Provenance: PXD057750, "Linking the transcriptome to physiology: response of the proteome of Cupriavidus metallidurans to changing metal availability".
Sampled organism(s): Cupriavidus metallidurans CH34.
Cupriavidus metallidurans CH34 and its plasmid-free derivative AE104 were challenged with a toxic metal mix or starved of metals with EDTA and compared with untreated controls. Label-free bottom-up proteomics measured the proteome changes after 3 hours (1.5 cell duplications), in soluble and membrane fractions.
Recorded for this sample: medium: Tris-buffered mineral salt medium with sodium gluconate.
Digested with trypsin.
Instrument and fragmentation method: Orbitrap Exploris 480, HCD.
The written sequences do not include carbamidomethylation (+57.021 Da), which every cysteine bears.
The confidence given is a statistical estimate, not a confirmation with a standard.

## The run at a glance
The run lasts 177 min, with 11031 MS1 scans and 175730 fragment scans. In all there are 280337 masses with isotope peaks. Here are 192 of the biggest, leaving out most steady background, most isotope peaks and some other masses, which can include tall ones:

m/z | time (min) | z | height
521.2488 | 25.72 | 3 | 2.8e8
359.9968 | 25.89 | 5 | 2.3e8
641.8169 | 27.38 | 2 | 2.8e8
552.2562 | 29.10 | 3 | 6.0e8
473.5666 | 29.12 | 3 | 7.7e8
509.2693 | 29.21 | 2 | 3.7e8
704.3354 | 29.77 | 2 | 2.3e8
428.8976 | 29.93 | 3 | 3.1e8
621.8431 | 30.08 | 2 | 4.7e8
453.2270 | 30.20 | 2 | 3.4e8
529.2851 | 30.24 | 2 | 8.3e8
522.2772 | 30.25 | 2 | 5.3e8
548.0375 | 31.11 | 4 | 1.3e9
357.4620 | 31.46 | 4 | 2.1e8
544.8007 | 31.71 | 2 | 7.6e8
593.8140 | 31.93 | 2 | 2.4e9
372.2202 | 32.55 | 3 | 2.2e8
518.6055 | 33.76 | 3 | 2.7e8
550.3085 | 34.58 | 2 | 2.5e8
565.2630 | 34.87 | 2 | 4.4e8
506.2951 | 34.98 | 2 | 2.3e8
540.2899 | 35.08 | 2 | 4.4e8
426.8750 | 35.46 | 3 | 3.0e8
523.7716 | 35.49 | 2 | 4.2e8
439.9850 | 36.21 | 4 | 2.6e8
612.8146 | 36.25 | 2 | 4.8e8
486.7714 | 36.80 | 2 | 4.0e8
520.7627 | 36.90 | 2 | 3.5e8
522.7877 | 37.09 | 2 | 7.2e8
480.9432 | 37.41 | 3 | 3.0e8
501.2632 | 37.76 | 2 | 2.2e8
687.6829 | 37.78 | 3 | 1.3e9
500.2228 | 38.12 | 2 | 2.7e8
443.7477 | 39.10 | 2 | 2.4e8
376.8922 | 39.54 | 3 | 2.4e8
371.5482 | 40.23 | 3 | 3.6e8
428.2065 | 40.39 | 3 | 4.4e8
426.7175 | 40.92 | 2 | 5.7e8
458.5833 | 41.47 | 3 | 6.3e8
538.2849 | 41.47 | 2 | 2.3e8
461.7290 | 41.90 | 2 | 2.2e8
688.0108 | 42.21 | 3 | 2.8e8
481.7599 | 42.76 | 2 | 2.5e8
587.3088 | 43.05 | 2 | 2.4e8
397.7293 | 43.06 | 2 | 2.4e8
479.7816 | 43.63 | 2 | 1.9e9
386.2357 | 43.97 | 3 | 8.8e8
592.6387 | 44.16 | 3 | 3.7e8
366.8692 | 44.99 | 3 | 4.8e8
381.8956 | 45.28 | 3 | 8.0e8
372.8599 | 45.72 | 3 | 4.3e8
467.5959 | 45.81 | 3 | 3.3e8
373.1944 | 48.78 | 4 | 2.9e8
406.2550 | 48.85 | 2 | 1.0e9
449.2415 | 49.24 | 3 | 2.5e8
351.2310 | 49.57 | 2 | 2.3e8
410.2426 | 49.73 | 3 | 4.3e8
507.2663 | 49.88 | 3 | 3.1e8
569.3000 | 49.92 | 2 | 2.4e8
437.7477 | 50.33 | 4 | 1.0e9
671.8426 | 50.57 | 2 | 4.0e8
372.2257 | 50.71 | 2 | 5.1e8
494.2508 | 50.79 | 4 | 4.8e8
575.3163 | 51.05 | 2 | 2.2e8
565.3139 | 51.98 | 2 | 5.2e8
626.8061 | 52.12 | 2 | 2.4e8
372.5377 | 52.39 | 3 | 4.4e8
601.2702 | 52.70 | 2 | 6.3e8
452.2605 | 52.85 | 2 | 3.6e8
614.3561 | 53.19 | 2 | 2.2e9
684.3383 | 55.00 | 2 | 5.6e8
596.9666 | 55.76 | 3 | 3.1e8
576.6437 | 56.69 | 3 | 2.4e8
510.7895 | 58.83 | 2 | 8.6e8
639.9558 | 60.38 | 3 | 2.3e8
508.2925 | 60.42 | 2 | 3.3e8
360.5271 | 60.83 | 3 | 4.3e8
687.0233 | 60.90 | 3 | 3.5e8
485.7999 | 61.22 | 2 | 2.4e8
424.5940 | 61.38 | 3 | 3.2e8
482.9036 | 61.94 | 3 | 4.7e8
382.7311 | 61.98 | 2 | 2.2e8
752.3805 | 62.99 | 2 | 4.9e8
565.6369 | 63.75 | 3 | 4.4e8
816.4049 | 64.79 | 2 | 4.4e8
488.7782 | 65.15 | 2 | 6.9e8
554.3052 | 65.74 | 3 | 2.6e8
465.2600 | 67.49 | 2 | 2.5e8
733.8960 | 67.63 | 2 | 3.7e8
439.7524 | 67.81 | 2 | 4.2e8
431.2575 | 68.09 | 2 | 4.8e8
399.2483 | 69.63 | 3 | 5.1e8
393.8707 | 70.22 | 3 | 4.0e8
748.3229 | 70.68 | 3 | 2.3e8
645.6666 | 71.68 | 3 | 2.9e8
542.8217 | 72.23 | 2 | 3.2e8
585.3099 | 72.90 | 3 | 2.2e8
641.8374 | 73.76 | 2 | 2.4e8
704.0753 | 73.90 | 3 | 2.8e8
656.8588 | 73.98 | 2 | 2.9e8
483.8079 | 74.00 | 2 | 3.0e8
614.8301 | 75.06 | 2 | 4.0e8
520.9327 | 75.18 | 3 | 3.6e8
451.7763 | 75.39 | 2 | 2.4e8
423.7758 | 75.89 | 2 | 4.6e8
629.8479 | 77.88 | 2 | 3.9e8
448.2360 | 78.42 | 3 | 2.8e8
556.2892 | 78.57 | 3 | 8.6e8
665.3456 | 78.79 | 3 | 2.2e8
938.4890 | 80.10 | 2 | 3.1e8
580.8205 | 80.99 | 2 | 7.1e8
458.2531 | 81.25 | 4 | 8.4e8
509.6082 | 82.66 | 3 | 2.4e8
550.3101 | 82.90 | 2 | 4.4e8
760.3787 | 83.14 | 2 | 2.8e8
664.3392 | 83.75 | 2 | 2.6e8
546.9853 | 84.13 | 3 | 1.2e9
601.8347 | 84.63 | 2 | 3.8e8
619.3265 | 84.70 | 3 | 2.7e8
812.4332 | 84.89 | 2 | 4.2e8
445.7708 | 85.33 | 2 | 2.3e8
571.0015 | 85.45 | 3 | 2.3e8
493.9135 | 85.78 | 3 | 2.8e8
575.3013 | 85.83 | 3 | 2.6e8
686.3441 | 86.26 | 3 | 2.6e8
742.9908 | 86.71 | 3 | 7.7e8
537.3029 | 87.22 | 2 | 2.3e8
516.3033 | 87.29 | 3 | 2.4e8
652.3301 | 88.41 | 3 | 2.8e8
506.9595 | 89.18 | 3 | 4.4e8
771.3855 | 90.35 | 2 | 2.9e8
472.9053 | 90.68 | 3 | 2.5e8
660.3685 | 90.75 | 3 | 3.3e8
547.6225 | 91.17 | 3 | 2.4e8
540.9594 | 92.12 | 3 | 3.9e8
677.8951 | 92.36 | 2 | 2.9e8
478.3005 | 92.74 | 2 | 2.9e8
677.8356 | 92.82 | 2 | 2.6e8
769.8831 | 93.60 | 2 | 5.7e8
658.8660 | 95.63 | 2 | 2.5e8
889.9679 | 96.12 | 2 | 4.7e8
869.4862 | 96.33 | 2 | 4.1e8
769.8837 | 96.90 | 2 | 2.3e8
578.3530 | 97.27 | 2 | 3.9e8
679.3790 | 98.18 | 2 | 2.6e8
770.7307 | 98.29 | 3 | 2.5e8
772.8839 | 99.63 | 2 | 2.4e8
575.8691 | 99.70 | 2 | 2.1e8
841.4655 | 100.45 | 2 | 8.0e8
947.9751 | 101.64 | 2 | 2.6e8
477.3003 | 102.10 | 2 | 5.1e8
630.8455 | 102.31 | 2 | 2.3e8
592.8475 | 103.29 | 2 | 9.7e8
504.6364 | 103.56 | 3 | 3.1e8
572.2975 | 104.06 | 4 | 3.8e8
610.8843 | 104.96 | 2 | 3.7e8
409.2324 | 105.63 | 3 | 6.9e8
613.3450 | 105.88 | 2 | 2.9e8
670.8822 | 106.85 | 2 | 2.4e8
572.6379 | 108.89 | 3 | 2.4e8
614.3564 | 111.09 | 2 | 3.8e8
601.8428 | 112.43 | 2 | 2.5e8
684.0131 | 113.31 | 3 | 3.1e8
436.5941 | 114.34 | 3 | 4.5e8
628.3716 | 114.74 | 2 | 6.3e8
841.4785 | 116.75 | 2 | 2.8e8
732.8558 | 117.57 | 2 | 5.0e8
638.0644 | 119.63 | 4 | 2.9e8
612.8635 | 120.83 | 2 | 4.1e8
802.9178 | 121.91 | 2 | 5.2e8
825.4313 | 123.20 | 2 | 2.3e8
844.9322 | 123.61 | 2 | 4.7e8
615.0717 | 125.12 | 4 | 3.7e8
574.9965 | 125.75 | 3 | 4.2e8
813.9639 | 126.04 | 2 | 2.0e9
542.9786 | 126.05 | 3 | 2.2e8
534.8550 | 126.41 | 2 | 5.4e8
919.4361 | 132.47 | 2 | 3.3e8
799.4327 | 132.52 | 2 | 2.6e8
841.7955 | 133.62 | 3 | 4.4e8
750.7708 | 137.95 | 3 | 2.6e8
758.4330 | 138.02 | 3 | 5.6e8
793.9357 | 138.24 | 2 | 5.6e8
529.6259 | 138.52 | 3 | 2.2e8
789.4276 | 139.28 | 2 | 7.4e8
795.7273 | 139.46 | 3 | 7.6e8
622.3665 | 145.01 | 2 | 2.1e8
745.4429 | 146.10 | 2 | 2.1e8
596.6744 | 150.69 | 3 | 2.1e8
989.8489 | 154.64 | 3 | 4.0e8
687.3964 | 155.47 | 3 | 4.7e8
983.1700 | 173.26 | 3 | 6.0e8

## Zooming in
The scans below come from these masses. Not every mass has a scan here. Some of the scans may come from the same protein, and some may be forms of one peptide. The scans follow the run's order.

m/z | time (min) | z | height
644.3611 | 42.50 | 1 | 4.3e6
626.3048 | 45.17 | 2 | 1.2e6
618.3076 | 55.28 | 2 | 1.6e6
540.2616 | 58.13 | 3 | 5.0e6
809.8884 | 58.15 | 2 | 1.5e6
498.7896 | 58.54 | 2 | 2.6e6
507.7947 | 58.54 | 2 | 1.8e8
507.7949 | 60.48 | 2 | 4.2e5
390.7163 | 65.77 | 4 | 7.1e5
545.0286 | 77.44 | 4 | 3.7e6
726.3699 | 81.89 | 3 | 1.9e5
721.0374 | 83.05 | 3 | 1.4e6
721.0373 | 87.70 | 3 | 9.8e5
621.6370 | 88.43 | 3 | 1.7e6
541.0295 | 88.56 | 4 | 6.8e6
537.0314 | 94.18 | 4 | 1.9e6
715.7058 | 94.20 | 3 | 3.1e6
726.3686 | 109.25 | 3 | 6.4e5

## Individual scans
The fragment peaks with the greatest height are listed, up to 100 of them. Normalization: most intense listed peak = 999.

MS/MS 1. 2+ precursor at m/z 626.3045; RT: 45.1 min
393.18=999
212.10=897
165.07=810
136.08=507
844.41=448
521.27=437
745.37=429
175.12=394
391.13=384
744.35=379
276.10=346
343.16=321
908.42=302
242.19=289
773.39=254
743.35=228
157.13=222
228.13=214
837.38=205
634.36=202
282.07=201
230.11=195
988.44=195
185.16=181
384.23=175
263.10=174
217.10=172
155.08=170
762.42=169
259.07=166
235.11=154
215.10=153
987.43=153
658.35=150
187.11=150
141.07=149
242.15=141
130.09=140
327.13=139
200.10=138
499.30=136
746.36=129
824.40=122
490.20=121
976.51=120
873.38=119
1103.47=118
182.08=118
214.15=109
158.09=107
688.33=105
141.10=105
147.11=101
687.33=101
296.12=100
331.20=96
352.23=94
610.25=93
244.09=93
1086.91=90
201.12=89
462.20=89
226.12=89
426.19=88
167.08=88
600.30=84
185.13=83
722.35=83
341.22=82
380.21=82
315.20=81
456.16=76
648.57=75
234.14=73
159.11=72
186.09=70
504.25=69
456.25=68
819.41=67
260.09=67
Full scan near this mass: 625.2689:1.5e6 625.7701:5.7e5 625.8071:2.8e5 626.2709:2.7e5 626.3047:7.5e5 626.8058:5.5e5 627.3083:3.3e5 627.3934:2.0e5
Candidate: M[+15.9949]QDVQLKPGGY
Conf.: 0.99
Protein: Copper chaperone PCu(A)C (Rmet_0137, Q1LS53)
Peak assignments: 136.08 [Y immonium], 182.08 [y1], 212.10 [b2-CH4SO], 259.07 [b2-NH3], 276.10 [b2], 296.12 [y3], 327.13 [b3-CH4SO], 341.22 [int(VQL)], 343.16 [int(QDV)], 391.13 [b3], 393.18 [y4], 456.25 [int(DVQL)], 462.20 [a4], 490.20 [b4], 521.27 [y5], 634.36 [y6], 762.42 [y7], 976.51 [y9]

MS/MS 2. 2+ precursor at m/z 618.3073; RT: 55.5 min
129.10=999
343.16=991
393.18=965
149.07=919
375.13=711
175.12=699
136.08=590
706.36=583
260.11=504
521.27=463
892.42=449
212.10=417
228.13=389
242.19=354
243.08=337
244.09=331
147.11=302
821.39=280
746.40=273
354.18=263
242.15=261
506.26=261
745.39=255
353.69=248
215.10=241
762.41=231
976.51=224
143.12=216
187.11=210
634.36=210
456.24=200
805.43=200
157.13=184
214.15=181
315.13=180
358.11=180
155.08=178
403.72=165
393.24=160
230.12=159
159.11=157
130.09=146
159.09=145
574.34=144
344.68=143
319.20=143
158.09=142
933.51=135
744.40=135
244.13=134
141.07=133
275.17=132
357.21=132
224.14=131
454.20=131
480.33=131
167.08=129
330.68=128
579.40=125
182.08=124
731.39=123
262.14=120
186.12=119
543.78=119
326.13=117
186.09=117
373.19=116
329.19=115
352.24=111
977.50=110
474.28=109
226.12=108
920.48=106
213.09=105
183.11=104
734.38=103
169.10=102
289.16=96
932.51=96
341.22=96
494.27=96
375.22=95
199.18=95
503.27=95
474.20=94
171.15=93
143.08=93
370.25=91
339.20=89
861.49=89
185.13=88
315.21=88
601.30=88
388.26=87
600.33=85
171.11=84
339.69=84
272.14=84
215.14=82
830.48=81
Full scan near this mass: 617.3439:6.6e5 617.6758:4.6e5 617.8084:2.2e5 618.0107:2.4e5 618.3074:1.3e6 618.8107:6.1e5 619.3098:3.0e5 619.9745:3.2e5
Against scan 1, the neutral mass is about 15.99 Da lighter. Recurring here: scan 1's y1, y4, y5, y6, y7 and y9. Moved by the same mass: that scan's b2 to 260.11, b3 to 375.13, b4 to 474.20.
Candidate: MQDVQLKPGGY
Conf.: 0.99
Protein: Copper chaperone PCu(A)C (Rmet_0137, Q1LS53)
Peak assignments: 136.08 [Y immonium], 182.08 [y1], 212.10 [int(PGG)], 243.08 [b2-NH3], 260.11 [b2], 341.22 [int(VQL)], 343.16 [int(QDV)], 358.11 [b3-NH3], 370.25 [int(QLK)], 375.13 [b3], 393.18 [y4], 456.24 [int(DVQL)], 474.20 [b4], 521.27 [y5], 543.78 [y10-H2O 2+], 634.36 [y6], 745.39 [y7-NH3], 762.41 [y7], 861.49 [y8], 976.51 [y9]

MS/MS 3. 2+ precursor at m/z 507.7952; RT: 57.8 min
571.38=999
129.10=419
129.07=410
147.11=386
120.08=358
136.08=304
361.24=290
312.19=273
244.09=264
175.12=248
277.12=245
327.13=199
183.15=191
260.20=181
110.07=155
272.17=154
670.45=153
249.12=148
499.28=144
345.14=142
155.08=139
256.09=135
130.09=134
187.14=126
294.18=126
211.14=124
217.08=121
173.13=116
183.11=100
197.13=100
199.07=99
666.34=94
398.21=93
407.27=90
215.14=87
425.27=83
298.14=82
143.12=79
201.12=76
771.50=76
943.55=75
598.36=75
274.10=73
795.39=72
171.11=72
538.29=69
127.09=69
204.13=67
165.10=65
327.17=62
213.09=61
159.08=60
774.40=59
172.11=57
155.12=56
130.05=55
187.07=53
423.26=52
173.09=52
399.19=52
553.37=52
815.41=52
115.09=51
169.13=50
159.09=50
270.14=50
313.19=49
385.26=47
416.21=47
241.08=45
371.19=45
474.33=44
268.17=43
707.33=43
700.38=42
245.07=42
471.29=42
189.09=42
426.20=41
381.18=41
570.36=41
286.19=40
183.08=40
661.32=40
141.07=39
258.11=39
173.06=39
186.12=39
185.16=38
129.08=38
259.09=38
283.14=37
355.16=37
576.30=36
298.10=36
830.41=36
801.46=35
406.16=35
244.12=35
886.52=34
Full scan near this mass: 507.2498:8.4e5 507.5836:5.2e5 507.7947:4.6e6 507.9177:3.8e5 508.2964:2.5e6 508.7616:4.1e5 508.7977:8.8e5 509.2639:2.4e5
Candidate: AGDTVPITLK
Conf.: 0.99
Protein: Copper chaperone PCu(A)C (Rmet_0137, Q1LS53)
Peak assignments: 129.07 [b2], 129.10 [y1-H2O], 130.09 [y1-NH3], 147.11 [y1], 244.09 [b3], 256.09 [int(GDT-H2O)], 260.20 [y2], 274.10 [int(GDT)], 286.19 [y5 2+], 294.18 [int(PIT-H2O)], 312.19 [int(PIT)], 327.13 [b4-H2O], 345.14 [b4], 361.24 [y3], 425.27 [int(PITL)], 426.20 [b5-H2O], 474.33 [y4], 499.28 [p-NH3 2+], 553.37 [y5-H2O], 571.38 [y5], 670.45 [y6], 771.50 [y7], 886.52 [y8], 943.55 [y9]

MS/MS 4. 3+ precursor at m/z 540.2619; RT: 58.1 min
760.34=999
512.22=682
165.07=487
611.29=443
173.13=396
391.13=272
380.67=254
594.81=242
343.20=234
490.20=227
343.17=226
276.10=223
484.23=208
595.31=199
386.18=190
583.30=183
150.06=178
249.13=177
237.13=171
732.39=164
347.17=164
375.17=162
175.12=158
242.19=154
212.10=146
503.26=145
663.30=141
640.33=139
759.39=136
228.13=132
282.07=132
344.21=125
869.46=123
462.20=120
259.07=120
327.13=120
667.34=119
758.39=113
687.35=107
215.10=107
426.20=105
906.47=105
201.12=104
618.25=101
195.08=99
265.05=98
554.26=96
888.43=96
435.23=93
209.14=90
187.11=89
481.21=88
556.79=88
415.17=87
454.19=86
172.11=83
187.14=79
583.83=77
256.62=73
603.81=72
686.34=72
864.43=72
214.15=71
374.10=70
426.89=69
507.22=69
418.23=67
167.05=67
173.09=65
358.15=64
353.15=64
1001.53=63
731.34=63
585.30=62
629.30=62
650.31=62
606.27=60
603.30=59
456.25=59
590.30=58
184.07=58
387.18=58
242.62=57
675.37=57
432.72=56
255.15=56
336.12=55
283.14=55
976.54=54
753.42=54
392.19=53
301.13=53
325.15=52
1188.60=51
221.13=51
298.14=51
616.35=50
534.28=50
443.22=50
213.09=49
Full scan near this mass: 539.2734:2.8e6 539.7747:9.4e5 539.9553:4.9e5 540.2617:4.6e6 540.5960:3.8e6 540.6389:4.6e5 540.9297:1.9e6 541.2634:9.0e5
Relative to scan 1, the neutral mass is about 367.17 Da heavier. Recurring here: scan 1's b2, b3 and b4. Shifted by that mass: that scan's y3 to 663.30 (y6 here), y4 to 760.34 (y7 here), y5 to 888.43 (y8 here).
Candidate: M[+15.9949]QDVQLKPGGYHVM
Conf.: 0.99
Protein: Copper chaperone PCu(A)C (Rmet_0137, Q1LS53)
Peak assignments: 150.06 [y1], 212.10 [b2-CH4SO], 249.13 [y2], 259.07 [b2-NH3], 276.10 [b2], 327.13 [b3-CH4SO], 358.15 [int(GYH)], 374.10 [b3-NH3], 375.17 [int(PGGY)], 380.67 [y7 2+], 386.18 [y3], 391.13 [b3], 415.17 [int(GGYH)], 426.20 [b4-CH4SO], 462.20 [a4], 490.20 [b4], 512.22 [int(PGGYH)], 554.26 [b5-CH4SO], 556.79 [y10-NH3 2+], 606.27 [y5], 611.29 [int(PGGYHV)], 618.25 [b5], 663.30 [y6], 667.34 [b6-CH4SO], 731.34 [b6], 760.34 [y7], 888.43 [y8]

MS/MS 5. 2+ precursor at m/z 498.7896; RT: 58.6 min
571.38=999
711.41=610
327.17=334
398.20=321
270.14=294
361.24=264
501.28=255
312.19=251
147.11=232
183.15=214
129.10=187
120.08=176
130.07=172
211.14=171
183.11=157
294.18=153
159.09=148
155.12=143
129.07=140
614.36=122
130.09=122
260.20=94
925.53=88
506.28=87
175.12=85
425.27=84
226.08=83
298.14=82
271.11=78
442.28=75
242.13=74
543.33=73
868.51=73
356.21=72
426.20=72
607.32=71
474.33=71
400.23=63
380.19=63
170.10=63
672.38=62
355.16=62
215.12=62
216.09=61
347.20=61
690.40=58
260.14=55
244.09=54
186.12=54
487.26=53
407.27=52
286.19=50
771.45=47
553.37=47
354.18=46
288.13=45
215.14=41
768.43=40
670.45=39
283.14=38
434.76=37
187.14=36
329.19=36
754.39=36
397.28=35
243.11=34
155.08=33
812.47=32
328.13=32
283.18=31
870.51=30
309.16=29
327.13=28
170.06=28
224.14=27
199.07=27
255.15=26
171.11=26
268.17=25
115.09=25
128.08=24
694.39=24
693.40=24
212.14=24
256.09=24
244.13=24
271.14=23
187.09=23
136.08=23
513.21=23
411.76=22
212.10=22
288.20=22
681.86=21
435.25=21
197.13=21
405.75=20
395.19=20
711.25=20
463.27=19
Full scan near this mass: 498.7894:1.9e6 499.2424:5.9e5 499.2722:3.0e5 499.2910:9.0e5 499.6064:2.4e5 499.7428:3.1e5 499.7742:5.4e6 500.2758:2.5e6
Compared with scan 3, this peptide measures about 18.01 Da lighter. Shared peaks include that scan's b3, y1, y2, y3, y4, y5, y5 2+ and y6. Shifted by that mass: scan 3's b4 to 327.13, y8 to 868.51, y9 to 925.53.
Candidate: AGDT[-18.0106]VPITLK
Conf.: 0.70
Other contenders: AGD[-18.0106]TVPITLK, 0.20
Too few site-determining ions to place the modification firmly.
Protein: Copper chaperone PCu(A)C (Rmet_0137, Q1LS53)
Peak assignments (first sequence): 129.07 [b2], 129.10 [y1-H2O], 130.09 [y1-NH3], 147.11 [y1], 216.09 [a3], 226.08 [b3-H2O], 244.09 [b3], 256.09 [int(GDT[-18.0106])], 260.20 [y2], 286.19 [y5 2+], 294.18 [int(PIT-H2O)], 298.14 [int(DT[-18.0106]V)], 312.19 [int(PIT)], 327.13 [b4], 355.16 [int(GDT[-18.0106]V)], 361.24 [y3], 398.20 [a5], 425.27 [int(PITL)], 426.20 [b5], 434.76 [y8 2+], 463.27 [y9 2+], 474.33 [y4], 553.37 [y5-H2O], 571.38 [y5], 670.45 [y6], 868.51 [y8], 925.53 [y9]

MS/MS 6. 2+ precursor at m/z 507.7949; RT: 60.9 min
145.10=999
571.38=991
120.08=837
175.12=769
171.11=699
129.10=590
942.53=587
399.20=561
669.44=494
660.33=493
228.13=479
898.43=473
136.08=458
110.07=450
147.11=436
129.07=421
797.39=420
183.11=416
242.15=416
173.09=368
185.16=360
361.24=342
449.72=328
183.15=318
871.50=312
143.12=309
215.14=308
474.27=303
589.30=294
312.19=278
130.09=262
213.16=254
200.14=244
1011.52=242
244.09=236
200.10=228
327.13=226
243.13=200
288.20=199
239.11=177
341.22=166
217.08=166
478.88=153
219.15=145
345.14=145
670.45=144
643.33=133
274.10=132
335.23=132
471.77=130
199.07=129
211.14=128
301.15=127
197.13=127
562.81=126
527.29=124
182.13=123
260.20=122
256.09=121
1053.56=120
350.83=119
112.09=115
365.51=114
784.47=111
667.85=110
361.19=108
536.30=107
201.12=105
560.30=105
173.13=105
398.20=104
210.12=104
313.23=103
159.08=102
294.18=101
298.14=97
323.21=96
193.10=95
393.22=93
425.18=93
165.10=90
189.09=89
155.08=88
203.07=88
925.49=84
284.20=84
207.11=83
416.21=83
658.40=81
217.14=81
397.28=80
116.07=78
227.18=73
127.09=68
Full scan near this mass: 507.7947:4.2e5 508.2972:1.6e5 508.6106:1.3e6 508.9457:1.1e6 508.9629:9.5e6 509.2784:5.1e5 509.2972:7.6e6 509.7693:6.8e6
The same precursor as scan 3, but 3 min later. Recurring here: that scan's b2, b3, b4, y1, y2, y3, y5 and y6.
Candidate: AGDTVPITLK
Conf.: 0.90
Protein: Copper chaperone PCu(A)C (Rmet_0137, Q1LS53)
Peak assignments: 129.07 [b2], 129.10 [y1-H2O], 130.09 [y1-NH3], 147.11 [y1], 244.09 [b3], 260.20 [y2], 327.13 [b4-H2O], 345.14 [b4], 361.24 [y3], 571.38 [y5], 670.45 [y6]
Likely also present: TAQVLLTHADLADR (3+, m/z 508.61): 173.09 [b2], 175.12 [y1], 301.15 [b3], 474.27 [y4], 589.30 [y5], 660.33 [y6], 797.39 [y7], 898.43 [y8], 1011.52 [y9]

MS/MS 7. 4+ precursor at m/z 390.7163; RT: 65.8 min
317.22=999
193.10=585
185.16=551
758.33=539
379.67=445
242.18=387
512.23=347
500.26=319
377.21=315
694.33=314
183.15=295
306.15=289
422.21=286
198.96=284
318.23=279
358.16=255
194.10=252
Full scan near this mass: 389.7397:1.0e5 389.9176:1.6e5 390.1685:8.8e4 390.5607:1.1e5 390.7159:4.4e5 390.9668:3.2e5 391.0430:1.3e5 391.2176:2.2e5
Candidate: LKPGGYHVM[+15.9949]LMGLK
Conf.: 0.60
Other contenders: LKPGGYHVMLM[+15.9949]GLK, 0.05
Too few site-determining ions to place the modification firmly.
Protein: Copper chaperone PCu(A)C (Rmet_0137, Q1LS53), if the peptide is right
Peak assignments (first sequence): 242.18 [b2], 317.22 [y3], 377.21 [b7 2+], 500.26 [b9 2+], 512.23 [int(PGGYH)]

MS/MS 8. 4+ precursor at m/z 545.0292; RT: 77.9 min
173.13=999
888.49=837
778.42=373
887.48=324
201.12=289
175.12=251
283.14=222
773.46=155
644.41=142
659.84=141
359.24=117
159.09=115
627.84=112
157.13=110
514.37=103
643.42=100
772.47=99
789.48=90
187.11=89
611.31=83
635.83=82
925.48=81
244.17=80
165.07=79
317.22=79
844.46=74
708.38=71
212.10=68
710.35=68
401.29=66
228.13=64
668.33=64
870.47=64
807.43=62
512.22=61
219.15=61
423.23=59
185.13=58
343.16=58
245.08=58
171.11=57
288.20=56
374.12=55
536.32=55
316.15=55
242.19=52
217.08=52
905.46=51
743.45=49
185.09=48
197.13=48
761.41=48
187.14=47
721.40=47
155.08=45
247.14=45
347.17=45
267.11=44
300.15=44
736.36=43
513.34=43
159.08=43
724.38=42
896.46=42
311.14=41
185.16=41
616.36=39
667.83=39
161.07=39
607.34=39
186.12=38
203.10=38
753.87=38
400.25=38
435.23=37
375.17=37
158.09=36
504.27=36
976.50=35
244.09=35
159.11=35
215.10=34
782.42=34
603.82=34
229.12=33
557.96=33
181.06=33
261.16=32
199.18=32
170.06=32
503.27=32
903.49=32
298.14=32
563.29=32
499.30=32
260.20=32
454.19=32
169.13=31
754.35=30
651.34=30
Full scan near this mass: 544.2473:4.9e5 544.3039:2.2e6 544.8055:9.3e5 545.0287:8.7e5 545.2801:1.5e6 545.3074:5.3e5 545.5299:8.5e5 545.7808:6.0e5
Relative to scan 4, this peptide measures about 558.32 Da heavier. Shifted by that mass, divided by the ion's charge: that scan's y1 to 708.38 (y6 here), y2 to 807.43 (y7 here), y7 2+ to 659.84 (y12 2+ here).
Candidate: M[+15.9949]QDVQLKPGGYHVM[+15.9949]LMGLK
Conf.: 0.60
Other contenders: M[+15.9949]QDVQLKPGGYHVMLM[+15.9949]GLK, 0.30
Too few site-determining ions to place the modification firmly.
Protein: Copper chaperone PCu(A)C (Rmet_0137, Q1LS53)
Peak assignments (first sequence): 159.11 [y3 2+], 212.10 [b2-CH4SO], 242.19 [y2-H2O], 260.20 [y2], 317.22 [y3], 563.29 [y15 3+], 611.31 [y11 2+], 627.84 [y12-CH4SO 2+], 659.84 [y12 2+], 708.38 [y6], 743.45 [y7-CH4SO], 807.43 [y7], 844.46 [y15 2+]
Likely also present: SLDEEIILR (2+, m/z 544.30): 175.12 [y1], 201.12 [b2], 288.20 [y2], 316.15 [b3], 401.29 [y3], 514.37 [y4], 887.48 [y7]

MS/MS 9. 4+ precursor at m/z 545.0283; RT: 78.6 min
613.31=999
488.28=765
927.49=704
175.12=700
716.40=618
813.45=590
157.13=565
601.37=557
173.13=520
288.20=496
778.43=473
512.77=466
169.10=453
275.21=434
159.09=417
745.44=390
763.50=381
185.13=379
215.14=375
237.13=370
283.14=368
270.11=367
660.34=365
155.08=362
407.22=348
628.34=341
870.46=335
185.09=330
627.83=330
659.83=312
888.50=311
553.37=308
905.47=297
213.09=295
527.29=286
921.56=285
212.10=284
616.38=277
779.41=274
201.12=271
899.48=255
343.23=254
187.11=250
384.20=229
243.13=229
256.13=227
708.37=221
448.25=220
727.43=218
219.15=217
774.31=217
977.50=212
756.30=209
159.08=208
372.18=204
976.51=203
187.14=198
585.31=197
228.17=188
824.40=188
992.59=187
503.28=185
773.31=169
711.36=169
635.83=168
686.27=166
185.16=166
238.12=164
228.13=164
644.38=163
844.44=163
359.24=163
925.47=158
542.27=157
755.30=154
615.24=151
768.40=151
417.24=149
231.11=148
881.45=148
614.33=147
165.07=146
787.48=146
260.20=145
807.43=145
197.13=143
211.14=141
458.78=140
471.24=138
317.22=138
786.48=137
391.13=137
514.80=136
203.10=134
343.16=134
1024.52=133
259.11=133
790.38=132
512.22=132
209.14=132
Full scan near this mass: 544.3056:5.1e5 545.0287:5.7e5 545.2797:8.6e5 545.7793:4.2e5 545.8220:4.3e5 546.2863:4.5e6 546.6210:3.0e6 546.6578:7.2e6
Against scan 4, the neutral mass is about 558.32 Da heavier. Shared peaks include scan 4's b3. Moved by the same mass, divided by the ion's charge: that scan's y1 to 708.37 (y6 here), y2 to 807.43 (y7 here), y7 2+ to 659.83 (y12 2+ here).
Candidate: M[+15.9949]QDVQLKPGGYHVM[+15.9949]LMGLK
Conf.: 0.75
Other contenders: M[+15.9949]QDVQLKPGGYHVMLM[+15.9949]GLK, 0.15
Too few site-determining ions to place the modification firmly.
Protein: Copper chaperone PCu(A)C (Rmet_0137, Q1LS53)
Peak assignments (first sequence): 212.10 [b2-CH4SO], 260.20 [y2], 317.22 [y3], 391.13 [b3], 448.25 [y4], 627.83 [y12-CH4SO 2+], 628.34 [y12-CH4SO 2+ isotope], 659.83 [y12 2+], 660.34 [y12 2+ isotope], 708.37 [y6], 807.43 [y7], 844.44 [y15 2+], 927.49 [y8-NH3]

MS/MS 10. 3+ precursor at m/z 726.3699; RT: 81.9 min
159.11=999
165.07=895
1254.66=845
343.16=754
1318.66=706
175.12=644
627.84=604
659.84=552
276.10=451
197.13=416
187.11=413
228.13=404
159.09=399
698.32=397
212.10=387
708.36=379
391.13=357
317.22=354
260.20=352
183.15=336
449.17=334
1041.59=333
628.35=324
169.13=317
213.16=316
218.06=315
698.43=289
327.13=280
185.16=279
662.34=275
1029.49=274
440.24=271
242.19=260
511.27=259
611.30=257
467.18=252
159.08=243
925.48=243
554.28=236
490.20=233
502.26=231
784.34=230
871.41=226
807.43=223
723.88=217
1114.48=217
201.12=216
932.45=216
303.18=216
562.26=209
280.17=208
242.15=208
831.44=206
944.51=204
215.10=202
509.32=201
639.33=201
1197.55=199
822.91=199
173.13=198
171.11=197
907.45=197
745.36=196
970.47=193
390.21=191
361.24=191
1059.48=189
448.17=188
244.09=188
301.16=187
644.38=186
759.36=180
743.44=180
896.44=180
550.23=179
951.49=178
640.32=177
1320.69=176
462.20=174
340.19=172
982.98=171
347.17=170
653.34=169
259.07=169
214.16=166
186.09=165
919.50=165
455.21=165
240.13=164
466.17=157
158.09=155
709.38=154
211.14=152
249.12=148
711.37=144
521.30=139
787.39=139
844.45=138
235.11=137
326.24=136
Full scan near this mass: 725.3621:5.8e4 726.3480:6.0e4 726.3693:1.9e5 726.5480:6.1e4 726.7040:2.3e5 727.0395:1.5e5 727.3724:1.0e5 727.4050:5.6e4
Relative to scan 4, this peptide measures about 558.32 Da heavier. Recurring here: scan 4's b2, b3 and b4. Shifted by that mass, divided by the ion's charge: that scan's y3 to 944.51 (y8 here), y7 to 1318.66 (y12 here), y7 2+ to 659.84 (y12 2+ here).
Candidate: M[+15.9949]QDVQLKPGGYHVM[+15.9949]LMGLK
Conf.: 0.85
Other contenders: M[+15.9949]QDVQLKPGGYHVMLM[+15.9949]GLK, 0.15
Too few site-determining ions to place the modification firmly.
Protein: Copper chaperone PCu(A)C (Rmet_0137, Q1LS53)
Peak assignments (first sequence): 159.11 [y3 2+], 212.10 [b2-CH4SO], 242.19 [y2-H2O], 259.07 [b2-NH3], 260.20 [y2], 276.10 [b2], 317.22 [y3], 327.13 [b3-CH4SO], 391.13 [b3], 462.20 [a4], 490.20 [b4], 554.28 [y9 2+], 611.30 [y11 2+], 627.84 [y12-CH4SO 2+], 644.38 [y6-CH4SO], 659.84 [y12 2+], 723.88 [y13 2+], 844.45 [y15 2+], 919.50 [y17-CH4SO 2+], 944.51 [y8], 951.49 [y17 2+], 1254.66 [y12-CH4SO], 1318.66 [y12]

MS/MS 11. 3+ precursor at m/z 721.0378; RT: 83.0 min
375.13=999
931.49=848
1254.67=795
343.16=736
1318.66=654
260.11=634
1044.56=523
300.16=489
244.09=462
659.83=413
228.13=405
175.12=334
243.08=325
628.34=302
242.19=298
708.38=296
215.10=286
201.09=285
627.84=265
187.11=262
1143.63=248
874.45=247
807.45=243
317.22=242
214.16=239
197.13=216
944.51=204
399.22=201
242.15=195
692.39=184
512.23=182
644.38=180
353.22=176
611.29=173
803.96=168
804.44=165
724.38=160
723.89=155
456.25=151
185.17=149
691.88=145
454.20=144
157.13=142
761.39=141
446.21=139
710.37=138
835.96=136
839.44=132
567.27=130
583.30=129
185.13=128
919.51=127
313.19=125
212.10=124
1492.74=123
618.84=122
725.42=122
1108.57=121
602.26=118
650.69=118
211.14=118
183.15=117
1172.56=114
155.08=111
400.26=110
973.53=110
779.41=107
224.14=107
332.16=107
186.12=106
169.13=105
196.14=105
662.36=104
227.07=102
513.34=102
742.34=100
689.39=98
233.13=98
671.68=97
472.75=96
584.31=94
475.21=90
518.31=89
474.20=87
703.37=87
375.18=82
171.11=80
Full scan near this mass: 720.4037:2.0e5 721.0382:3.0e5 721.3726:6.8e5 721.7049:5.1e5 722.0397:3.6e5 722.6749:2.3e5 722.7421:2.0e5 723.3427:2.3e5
Against scan 10, the neutral mass is about 16.00 Da lighter. The peaks in common include that scan's y3, y8, y12, y12 2+ and y13 2+. Moved by the same mass: that scan's b2 to 260.11, b3 to 375.13, b4 to 474.20.
Candidate: MQDVQLKPGGYHVMLM[+15.9949]GLK
Conf.: 0.55
Other contenders: MQDVQLKPGGYHVM[+15.9949]LMGLK, 0.45
Too few site-determining ions to place the modification firmly.
Protein: Copper chaperone PCu(A)C (Rmet_0137, Q1LS53)
Peak assignments (first sequence): 212.10 [int(PGG)], 242.19 [y2-H2O], 243.08 [b2-NH3], 260.11 [b2], 317.22 [y3], 343.16 [int(QDV)], 375.13 [b3], 400.26 [y4-CH4SO], 446.21 [a4], 456.25 [int(DVQL)], 472.75 [y8 2+], 474.20 [b4], 512.23 [int(PGGYH)], 513.34 [y5-CH4SO], 602.26 [b5], 627.84 [y12-CH4SO 2+], 628.34 [y12-CH4SO 2+ isotope], 659.83 [y12 2+], 708.38 [y6], 723.89 [y13 2+], 807.45 [y7], 835.96 [y15-NH3 2+], 944.51 [y8], 1254.67 [y12-CH4SO], 1318.66 [y12]

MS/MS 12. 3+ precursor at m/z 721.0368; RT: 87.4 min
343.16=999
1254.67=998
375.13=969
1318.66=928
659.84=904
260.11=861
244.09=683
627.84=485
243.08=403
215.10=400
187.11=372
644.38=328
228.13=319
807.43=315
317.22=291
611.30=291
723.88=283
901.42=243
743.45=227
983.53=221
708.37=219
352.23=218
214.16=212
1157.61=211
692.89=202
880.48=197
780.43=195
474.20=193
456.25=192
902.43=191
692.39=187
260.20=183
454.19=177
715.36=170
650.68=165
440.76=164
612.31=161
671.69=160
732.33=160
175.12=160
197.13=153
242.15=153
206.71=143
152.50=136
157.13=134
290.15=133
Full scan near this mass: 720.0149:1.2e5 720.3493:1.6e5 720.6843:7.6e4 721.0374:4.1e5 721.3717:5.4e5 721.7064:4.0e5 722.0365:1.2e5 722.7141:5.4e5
Compared with scan 10, the neutral mass is about 16.00 Da lighter. Shared peaks include that scan's y2, y3, y11 2+, y12, y12 2+ and y13 2+. Moved by the same mass: that scan's b2 to 260.11, b3 to 375.13, b4 to 474.20.
Candidate: MQDVQLKPGGYHVM[+15.9949]LMGLK
Conf.: 0.65
Other contenders: MQDVQLKPGGYHVMLM[+15.9949]GLK, 0.35
Too few site-determining ions to place the modification firmly.
Protein: Copper chaperone PCu(A)C (Rmet_0137, Q1LS53)
Peak assignments (first sequence): 243.08 [b2-NH3], 260.11 [b2], 260.20 [y2], 317.22 [y3], 343.16 [int(QDV)], 375.13 [b3], 456.25 [int(DVQL)], 474.20 [b4], 611.30 [y11 2+], 627.84 [y12-CH4SO 2+], 644.38 [y6-CH4SO], 659.84 [y12 2+], 708.37 [y6], 715.36 [p-NH3 3+], 723.88 [y13 2+], 743.45 [y7-CH4SO], 780.43 [y14 2+], 1157.61 [y11-CH4SO], 1318.66 [y12]

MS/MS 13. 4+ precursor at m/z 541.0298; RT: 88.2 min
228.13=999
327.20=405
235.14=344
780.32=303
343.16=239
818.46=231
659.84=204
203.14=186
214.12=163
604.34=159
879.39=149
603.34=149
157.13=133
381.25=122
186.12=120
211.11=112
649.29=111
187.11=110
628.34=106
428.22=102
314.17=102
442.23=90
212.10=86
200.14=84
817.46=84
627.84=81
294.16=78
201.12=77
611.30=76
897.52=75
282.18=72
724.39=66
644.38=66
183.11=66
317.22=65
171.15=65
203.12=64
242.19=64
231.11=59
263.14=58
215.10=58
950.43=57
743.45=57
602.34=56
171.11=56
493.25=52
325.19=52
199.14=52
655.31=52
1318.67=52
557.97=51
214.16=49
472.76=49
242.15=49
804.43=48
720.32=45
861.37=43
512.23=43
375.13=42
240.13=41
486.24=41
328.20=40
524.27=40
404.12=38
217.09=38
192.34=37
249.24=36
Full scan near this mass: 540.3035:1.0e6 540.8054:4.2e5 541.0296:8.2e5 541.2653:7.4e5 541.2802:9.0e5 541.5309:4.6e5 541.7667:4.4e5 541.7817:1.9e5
Against scan 10, the neutral mass is about 16.00 Da lighter. Shared peaks include that scan's y3, y11 2+, y12 and y12 2+. Shifted by that mass: scan 10's b3 to 375.13.
Candidate: MQDVQLKPGGYHVM[+15.9949]LMGLK
Conf.: 0.70
Other contenders: MQDVQLKPGGYHVMLM[+15.9949]GLK, 0.20
Too few site-determining ions to place the modification firmly.
Protein: Copper chaperone PCu(A)C (Rmet_0137, Q1LS53)
Peak assignments (first sequence): 242.19 [y2-H2O], 317.22 [y3], 375.13 [b3], 472.76 [y8 2+], 611.30 [y11 2+], 644.38 [y6-CH4SO], 659.84 [y12 2+], 743.45 [y7-CH4SO], 1318.67 [y12]
Likely also present: KEDFEMVAI (2+, m/z 541.27): 203.14 [y2], 649.29 [b5], 780.32 [b6], 879.39 [b7], 950.43 [b8]

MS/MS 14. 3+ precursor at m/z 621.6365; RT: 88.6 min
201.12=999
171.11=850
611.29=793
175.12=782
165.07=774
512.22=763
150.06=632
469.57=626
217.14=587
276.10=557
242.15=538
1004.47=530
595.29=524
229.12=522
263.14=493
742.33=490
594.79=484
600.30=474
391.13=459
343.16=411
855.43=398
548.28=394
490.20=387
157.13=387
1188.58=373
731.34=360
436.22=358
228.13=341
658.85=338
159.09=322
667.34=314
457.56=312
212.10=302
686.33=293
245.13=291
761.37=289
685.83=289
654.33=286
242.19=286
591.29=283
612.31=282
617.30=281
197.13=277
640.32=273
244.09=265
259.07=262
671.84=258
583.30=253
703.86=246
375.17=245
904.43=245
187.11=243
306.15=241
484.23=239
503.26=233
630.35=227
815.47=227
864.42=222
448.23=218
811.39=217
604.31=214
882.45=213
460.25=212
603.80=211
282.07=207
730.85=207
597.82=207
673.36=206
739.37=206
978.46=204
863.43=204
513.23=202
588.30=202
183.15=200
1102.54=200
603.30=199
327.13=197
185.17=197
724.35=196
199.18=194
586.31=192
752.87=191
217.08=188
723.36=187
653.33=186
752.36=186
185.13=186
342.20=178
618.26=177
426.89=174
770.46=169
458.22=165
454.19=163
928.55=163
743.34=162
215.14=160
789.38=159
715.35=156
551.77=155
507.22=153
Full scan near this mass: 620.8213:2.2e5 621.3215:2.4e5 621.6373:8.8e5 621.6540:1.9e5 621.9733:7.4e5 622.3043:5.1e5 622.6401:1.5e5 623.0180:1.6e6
Relative to scan 4, this peptide measures about 244.12 Da heavier. Shared peaks include scan 4's b2, b3, b4, b5, b6 and y1. Moved by the same mass: that scan's y7 to 1004.47 (y9 here).
Candidate: M[+15.9949]QDVQLKPGGYHVMLM
Conf.: 0.90
Protein: Copper chaperone PCu(A)C (Rmet_0137, Q1LS53)
Peak assignments: 150.06 [y1], 212.10 [b2-CH4SO], 245.13 [y2-H2O], 259.07 [b2-NH3], 263.14 [y2], 276.10 [b2], 327.13 [b3-CH4SO], 391.13 [b3], 490.20 [b4], 617.30 [b11 2+], 618.26 [b5], 667.34 [b6-CH4SO], 685.83 [b12 2+], 686.33 [b12 2+ isotope], 731.34 [b6], 1004.47 [y9]

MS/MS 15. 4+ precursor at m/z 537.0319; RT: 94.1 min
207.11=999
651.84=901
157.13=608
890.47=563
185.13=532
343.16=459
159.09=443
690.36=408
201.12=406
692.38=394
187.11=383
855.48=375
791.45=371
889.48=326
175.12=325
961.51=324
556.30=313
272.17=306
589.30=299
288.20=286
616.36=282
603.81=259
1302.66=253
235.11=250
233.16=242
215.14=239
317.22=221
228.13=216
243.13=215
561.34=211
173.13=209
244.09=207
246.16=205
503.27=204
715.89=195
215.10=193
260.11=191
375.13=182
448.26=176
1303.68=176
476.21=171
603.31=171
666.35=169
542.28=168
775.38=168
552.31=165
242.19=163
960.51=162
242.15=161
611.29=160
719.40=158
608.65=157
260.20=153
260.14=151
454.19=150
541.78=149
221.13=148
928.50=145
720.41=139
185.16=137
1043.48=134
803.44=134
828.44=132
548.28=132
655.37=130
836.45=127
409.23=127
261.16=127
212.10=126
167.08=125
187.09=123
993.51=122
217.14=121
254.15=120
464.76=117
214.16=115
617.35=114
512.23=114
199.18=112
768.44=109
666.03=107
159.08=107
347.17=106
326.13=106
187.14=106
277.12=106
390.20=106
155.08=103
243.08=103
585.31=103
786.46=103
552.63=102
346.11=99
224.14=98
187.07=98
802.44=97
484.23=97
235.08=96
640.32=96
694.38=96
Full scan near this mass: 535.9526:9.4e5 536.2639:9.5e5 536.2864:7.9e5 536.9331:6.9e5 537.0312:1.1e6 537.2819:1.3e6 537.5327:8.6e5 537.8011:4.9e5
Relative to scan 2, this peptide measures about 909.50 Da heavier. Recurring here: scan 2's b2 and b3. Shifted by that mass: that scan's y4 to 1302.66 (y12 here).
Candidate: MQDVQLKPGGYHVMLMGLK
Conf.: 0.99
Protein: Copper chaperone PCu(A)C (Rmet_0137, Q1LS53)
Peak assignments: 242.19 [y2-H2O], 243.08 [b2-NH3], 260.11 [b2], 260.20 [y2], 317.22 [y3], 375.13 [b3], 448.26 [y4], 464.76 [y8 2+], 561.34 [y5], 603.31 [y11 2+], 651.84 [y12 2+], 692.38 [y6], 715.89 [y13 2+], 791.45 [y7], 836.45 [y15 2+], 928.50 [y8], 1302.66 [y12]

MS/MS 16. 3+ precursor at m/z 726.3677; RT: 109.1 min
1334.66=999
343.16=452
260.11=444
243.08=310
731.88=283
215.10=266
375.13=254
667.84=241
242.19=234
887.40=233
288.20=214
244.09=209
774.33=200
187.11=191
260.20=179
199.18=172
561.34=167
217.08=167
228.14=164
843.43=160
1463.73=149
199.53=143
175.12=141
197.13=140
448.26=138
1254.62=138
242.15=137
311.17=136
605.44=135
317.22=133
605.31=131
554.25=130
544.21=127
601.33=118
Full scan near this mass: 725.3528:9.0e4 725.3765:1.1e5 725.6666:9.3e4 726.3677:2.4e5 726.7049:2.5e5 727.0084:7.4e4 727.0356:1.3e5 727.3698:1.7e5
Relative to scan 15, the neutral mass is about 31.98 Da heavier. Recurring here: scan 15's b2, b3, y2 and y3. Moved by the same mass, divided by the ion's charge: that scan's y12 to 1334.66, y12 2+ to 667.84, y13 2+ to 731.88.
Candidate: MQDVQLKPGGYHVM[+15.9949]LM[+15.9949]GLK
Conf.: 0.85
Protein: Copper chaperone PCu(A)C (Rmet_0137, Q1LS53)
Peak assignments: 187.11 [int(DV-CO)], 215.10 [int(DV)], 228.14 [int(VQ)], 242.15 [int(QL)], 242.19 [y2-H2O], 243.08 [b2-NH3], 244.09 [int(QD)], 260.11 [b2], 260.20 [y2], 317.22 [y3], 343.16 [int(QDV)], 375.13 [b3], 667.84 [y12 2+], 731.88 [y13 2+], 843.43 [b7], 1334.66 [y12]

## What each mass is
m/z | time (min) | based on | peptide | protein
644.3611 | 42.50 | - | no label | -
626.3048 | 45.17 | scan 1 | M[+15.9949]QDVQLKPGGY | Copper chaperone PCu(A)C (Q1LS53)
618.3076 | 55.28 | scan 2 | MQDVQLKPGGY | Copper chaperone PCu(A)C (Q1LS53)
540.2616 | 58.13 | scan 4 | M[+15.9949]QDVQLKPGGYHVM | Copper chaperone PCu(A)C (Q1LS53)
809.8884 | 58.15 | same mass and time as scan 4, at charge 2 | M[+15.9949]QDVQLKPGGYHVM | Copper chaperone PCu(A)C (Q1LS53)
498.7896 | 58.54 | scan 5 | AGDT[-18.0106]VPITLK (site uncertain) | Copper chaperone PCu(A)C (Q1LS53)
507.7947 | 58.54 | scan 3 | AGDTVPITLK | Copper chaperone PCu(A)C (Q1LS53)
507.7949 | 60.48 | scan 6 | AGDTVPITLK | Copper chaperone PCu(A)C (Q1LS53)
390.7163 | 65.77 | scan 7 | LKPGGYHVM[+15.9949]LMGLK (uncertain) | Copper chaperone PCu(A)C (Q1LS53), if the peptide is right
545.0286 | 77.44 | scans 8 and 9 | M[+15.9949]QDVQLKPGGYHVM[+15.9949]LMGLK (site uncertain) | Copper chaperone PCu(A)C (Q1LS53)
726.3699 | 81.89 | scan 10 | M[+15.9949]QDVQLKPGGYHVM[+15.9949]LMGLK (site uncertain) | Copper chaperone PCu(A)C (Q1LS53)
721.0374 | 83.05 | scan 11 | MQDVQLKPGGYHVMLM[+15.9949]GLK (site uncertain) | Copper chaperone PCu(A)C (Q1LS53)
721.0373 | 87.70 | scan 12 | MQDVQLKPGGYHVM[+15.9949]LMGLK (site uncertain) | Copper chaperone PCu(A)C (Q1LS53)
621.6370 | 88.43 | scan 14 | M[+15.9949]QDVQLKPGGYHVMLM | Copper chaperone PCu(A)C (Q1LS53)
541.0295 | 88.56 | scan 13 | MQDVQLKPGGYHVM[+15.9949]LMGLK (site uncertain) | Copper chaperone PCu(A)C (Q1LS53)
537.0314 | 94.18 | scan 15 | MQDVQLKPGGYHVMLMGLK | Copper chaperone PCu(A)C (Q1LS53)
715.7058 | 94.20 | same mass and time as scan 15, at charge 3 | MQDVQLKPGGYHVMLMGLK | Copper chaperone PCu(A)C (Q1LS53)
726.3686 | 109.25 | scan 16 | MQDVQLKPGGYHVM[+15.9949]LM[+15.9949]GLK | Copper chaperone PCu(A)C (Q1LS53)

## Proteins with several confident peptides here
- Scans 1, 2, 3, 4, 5, 6, 8, 9, 10, 11, 12, 13, 14, 15 and 16: 5 peptides of Copper chaperone PCu(A)C (Rmet_0137, Q1LS53). These scans cover residues 97-115 and 120-129 of its 162 residues. Scan 7 may belong here too.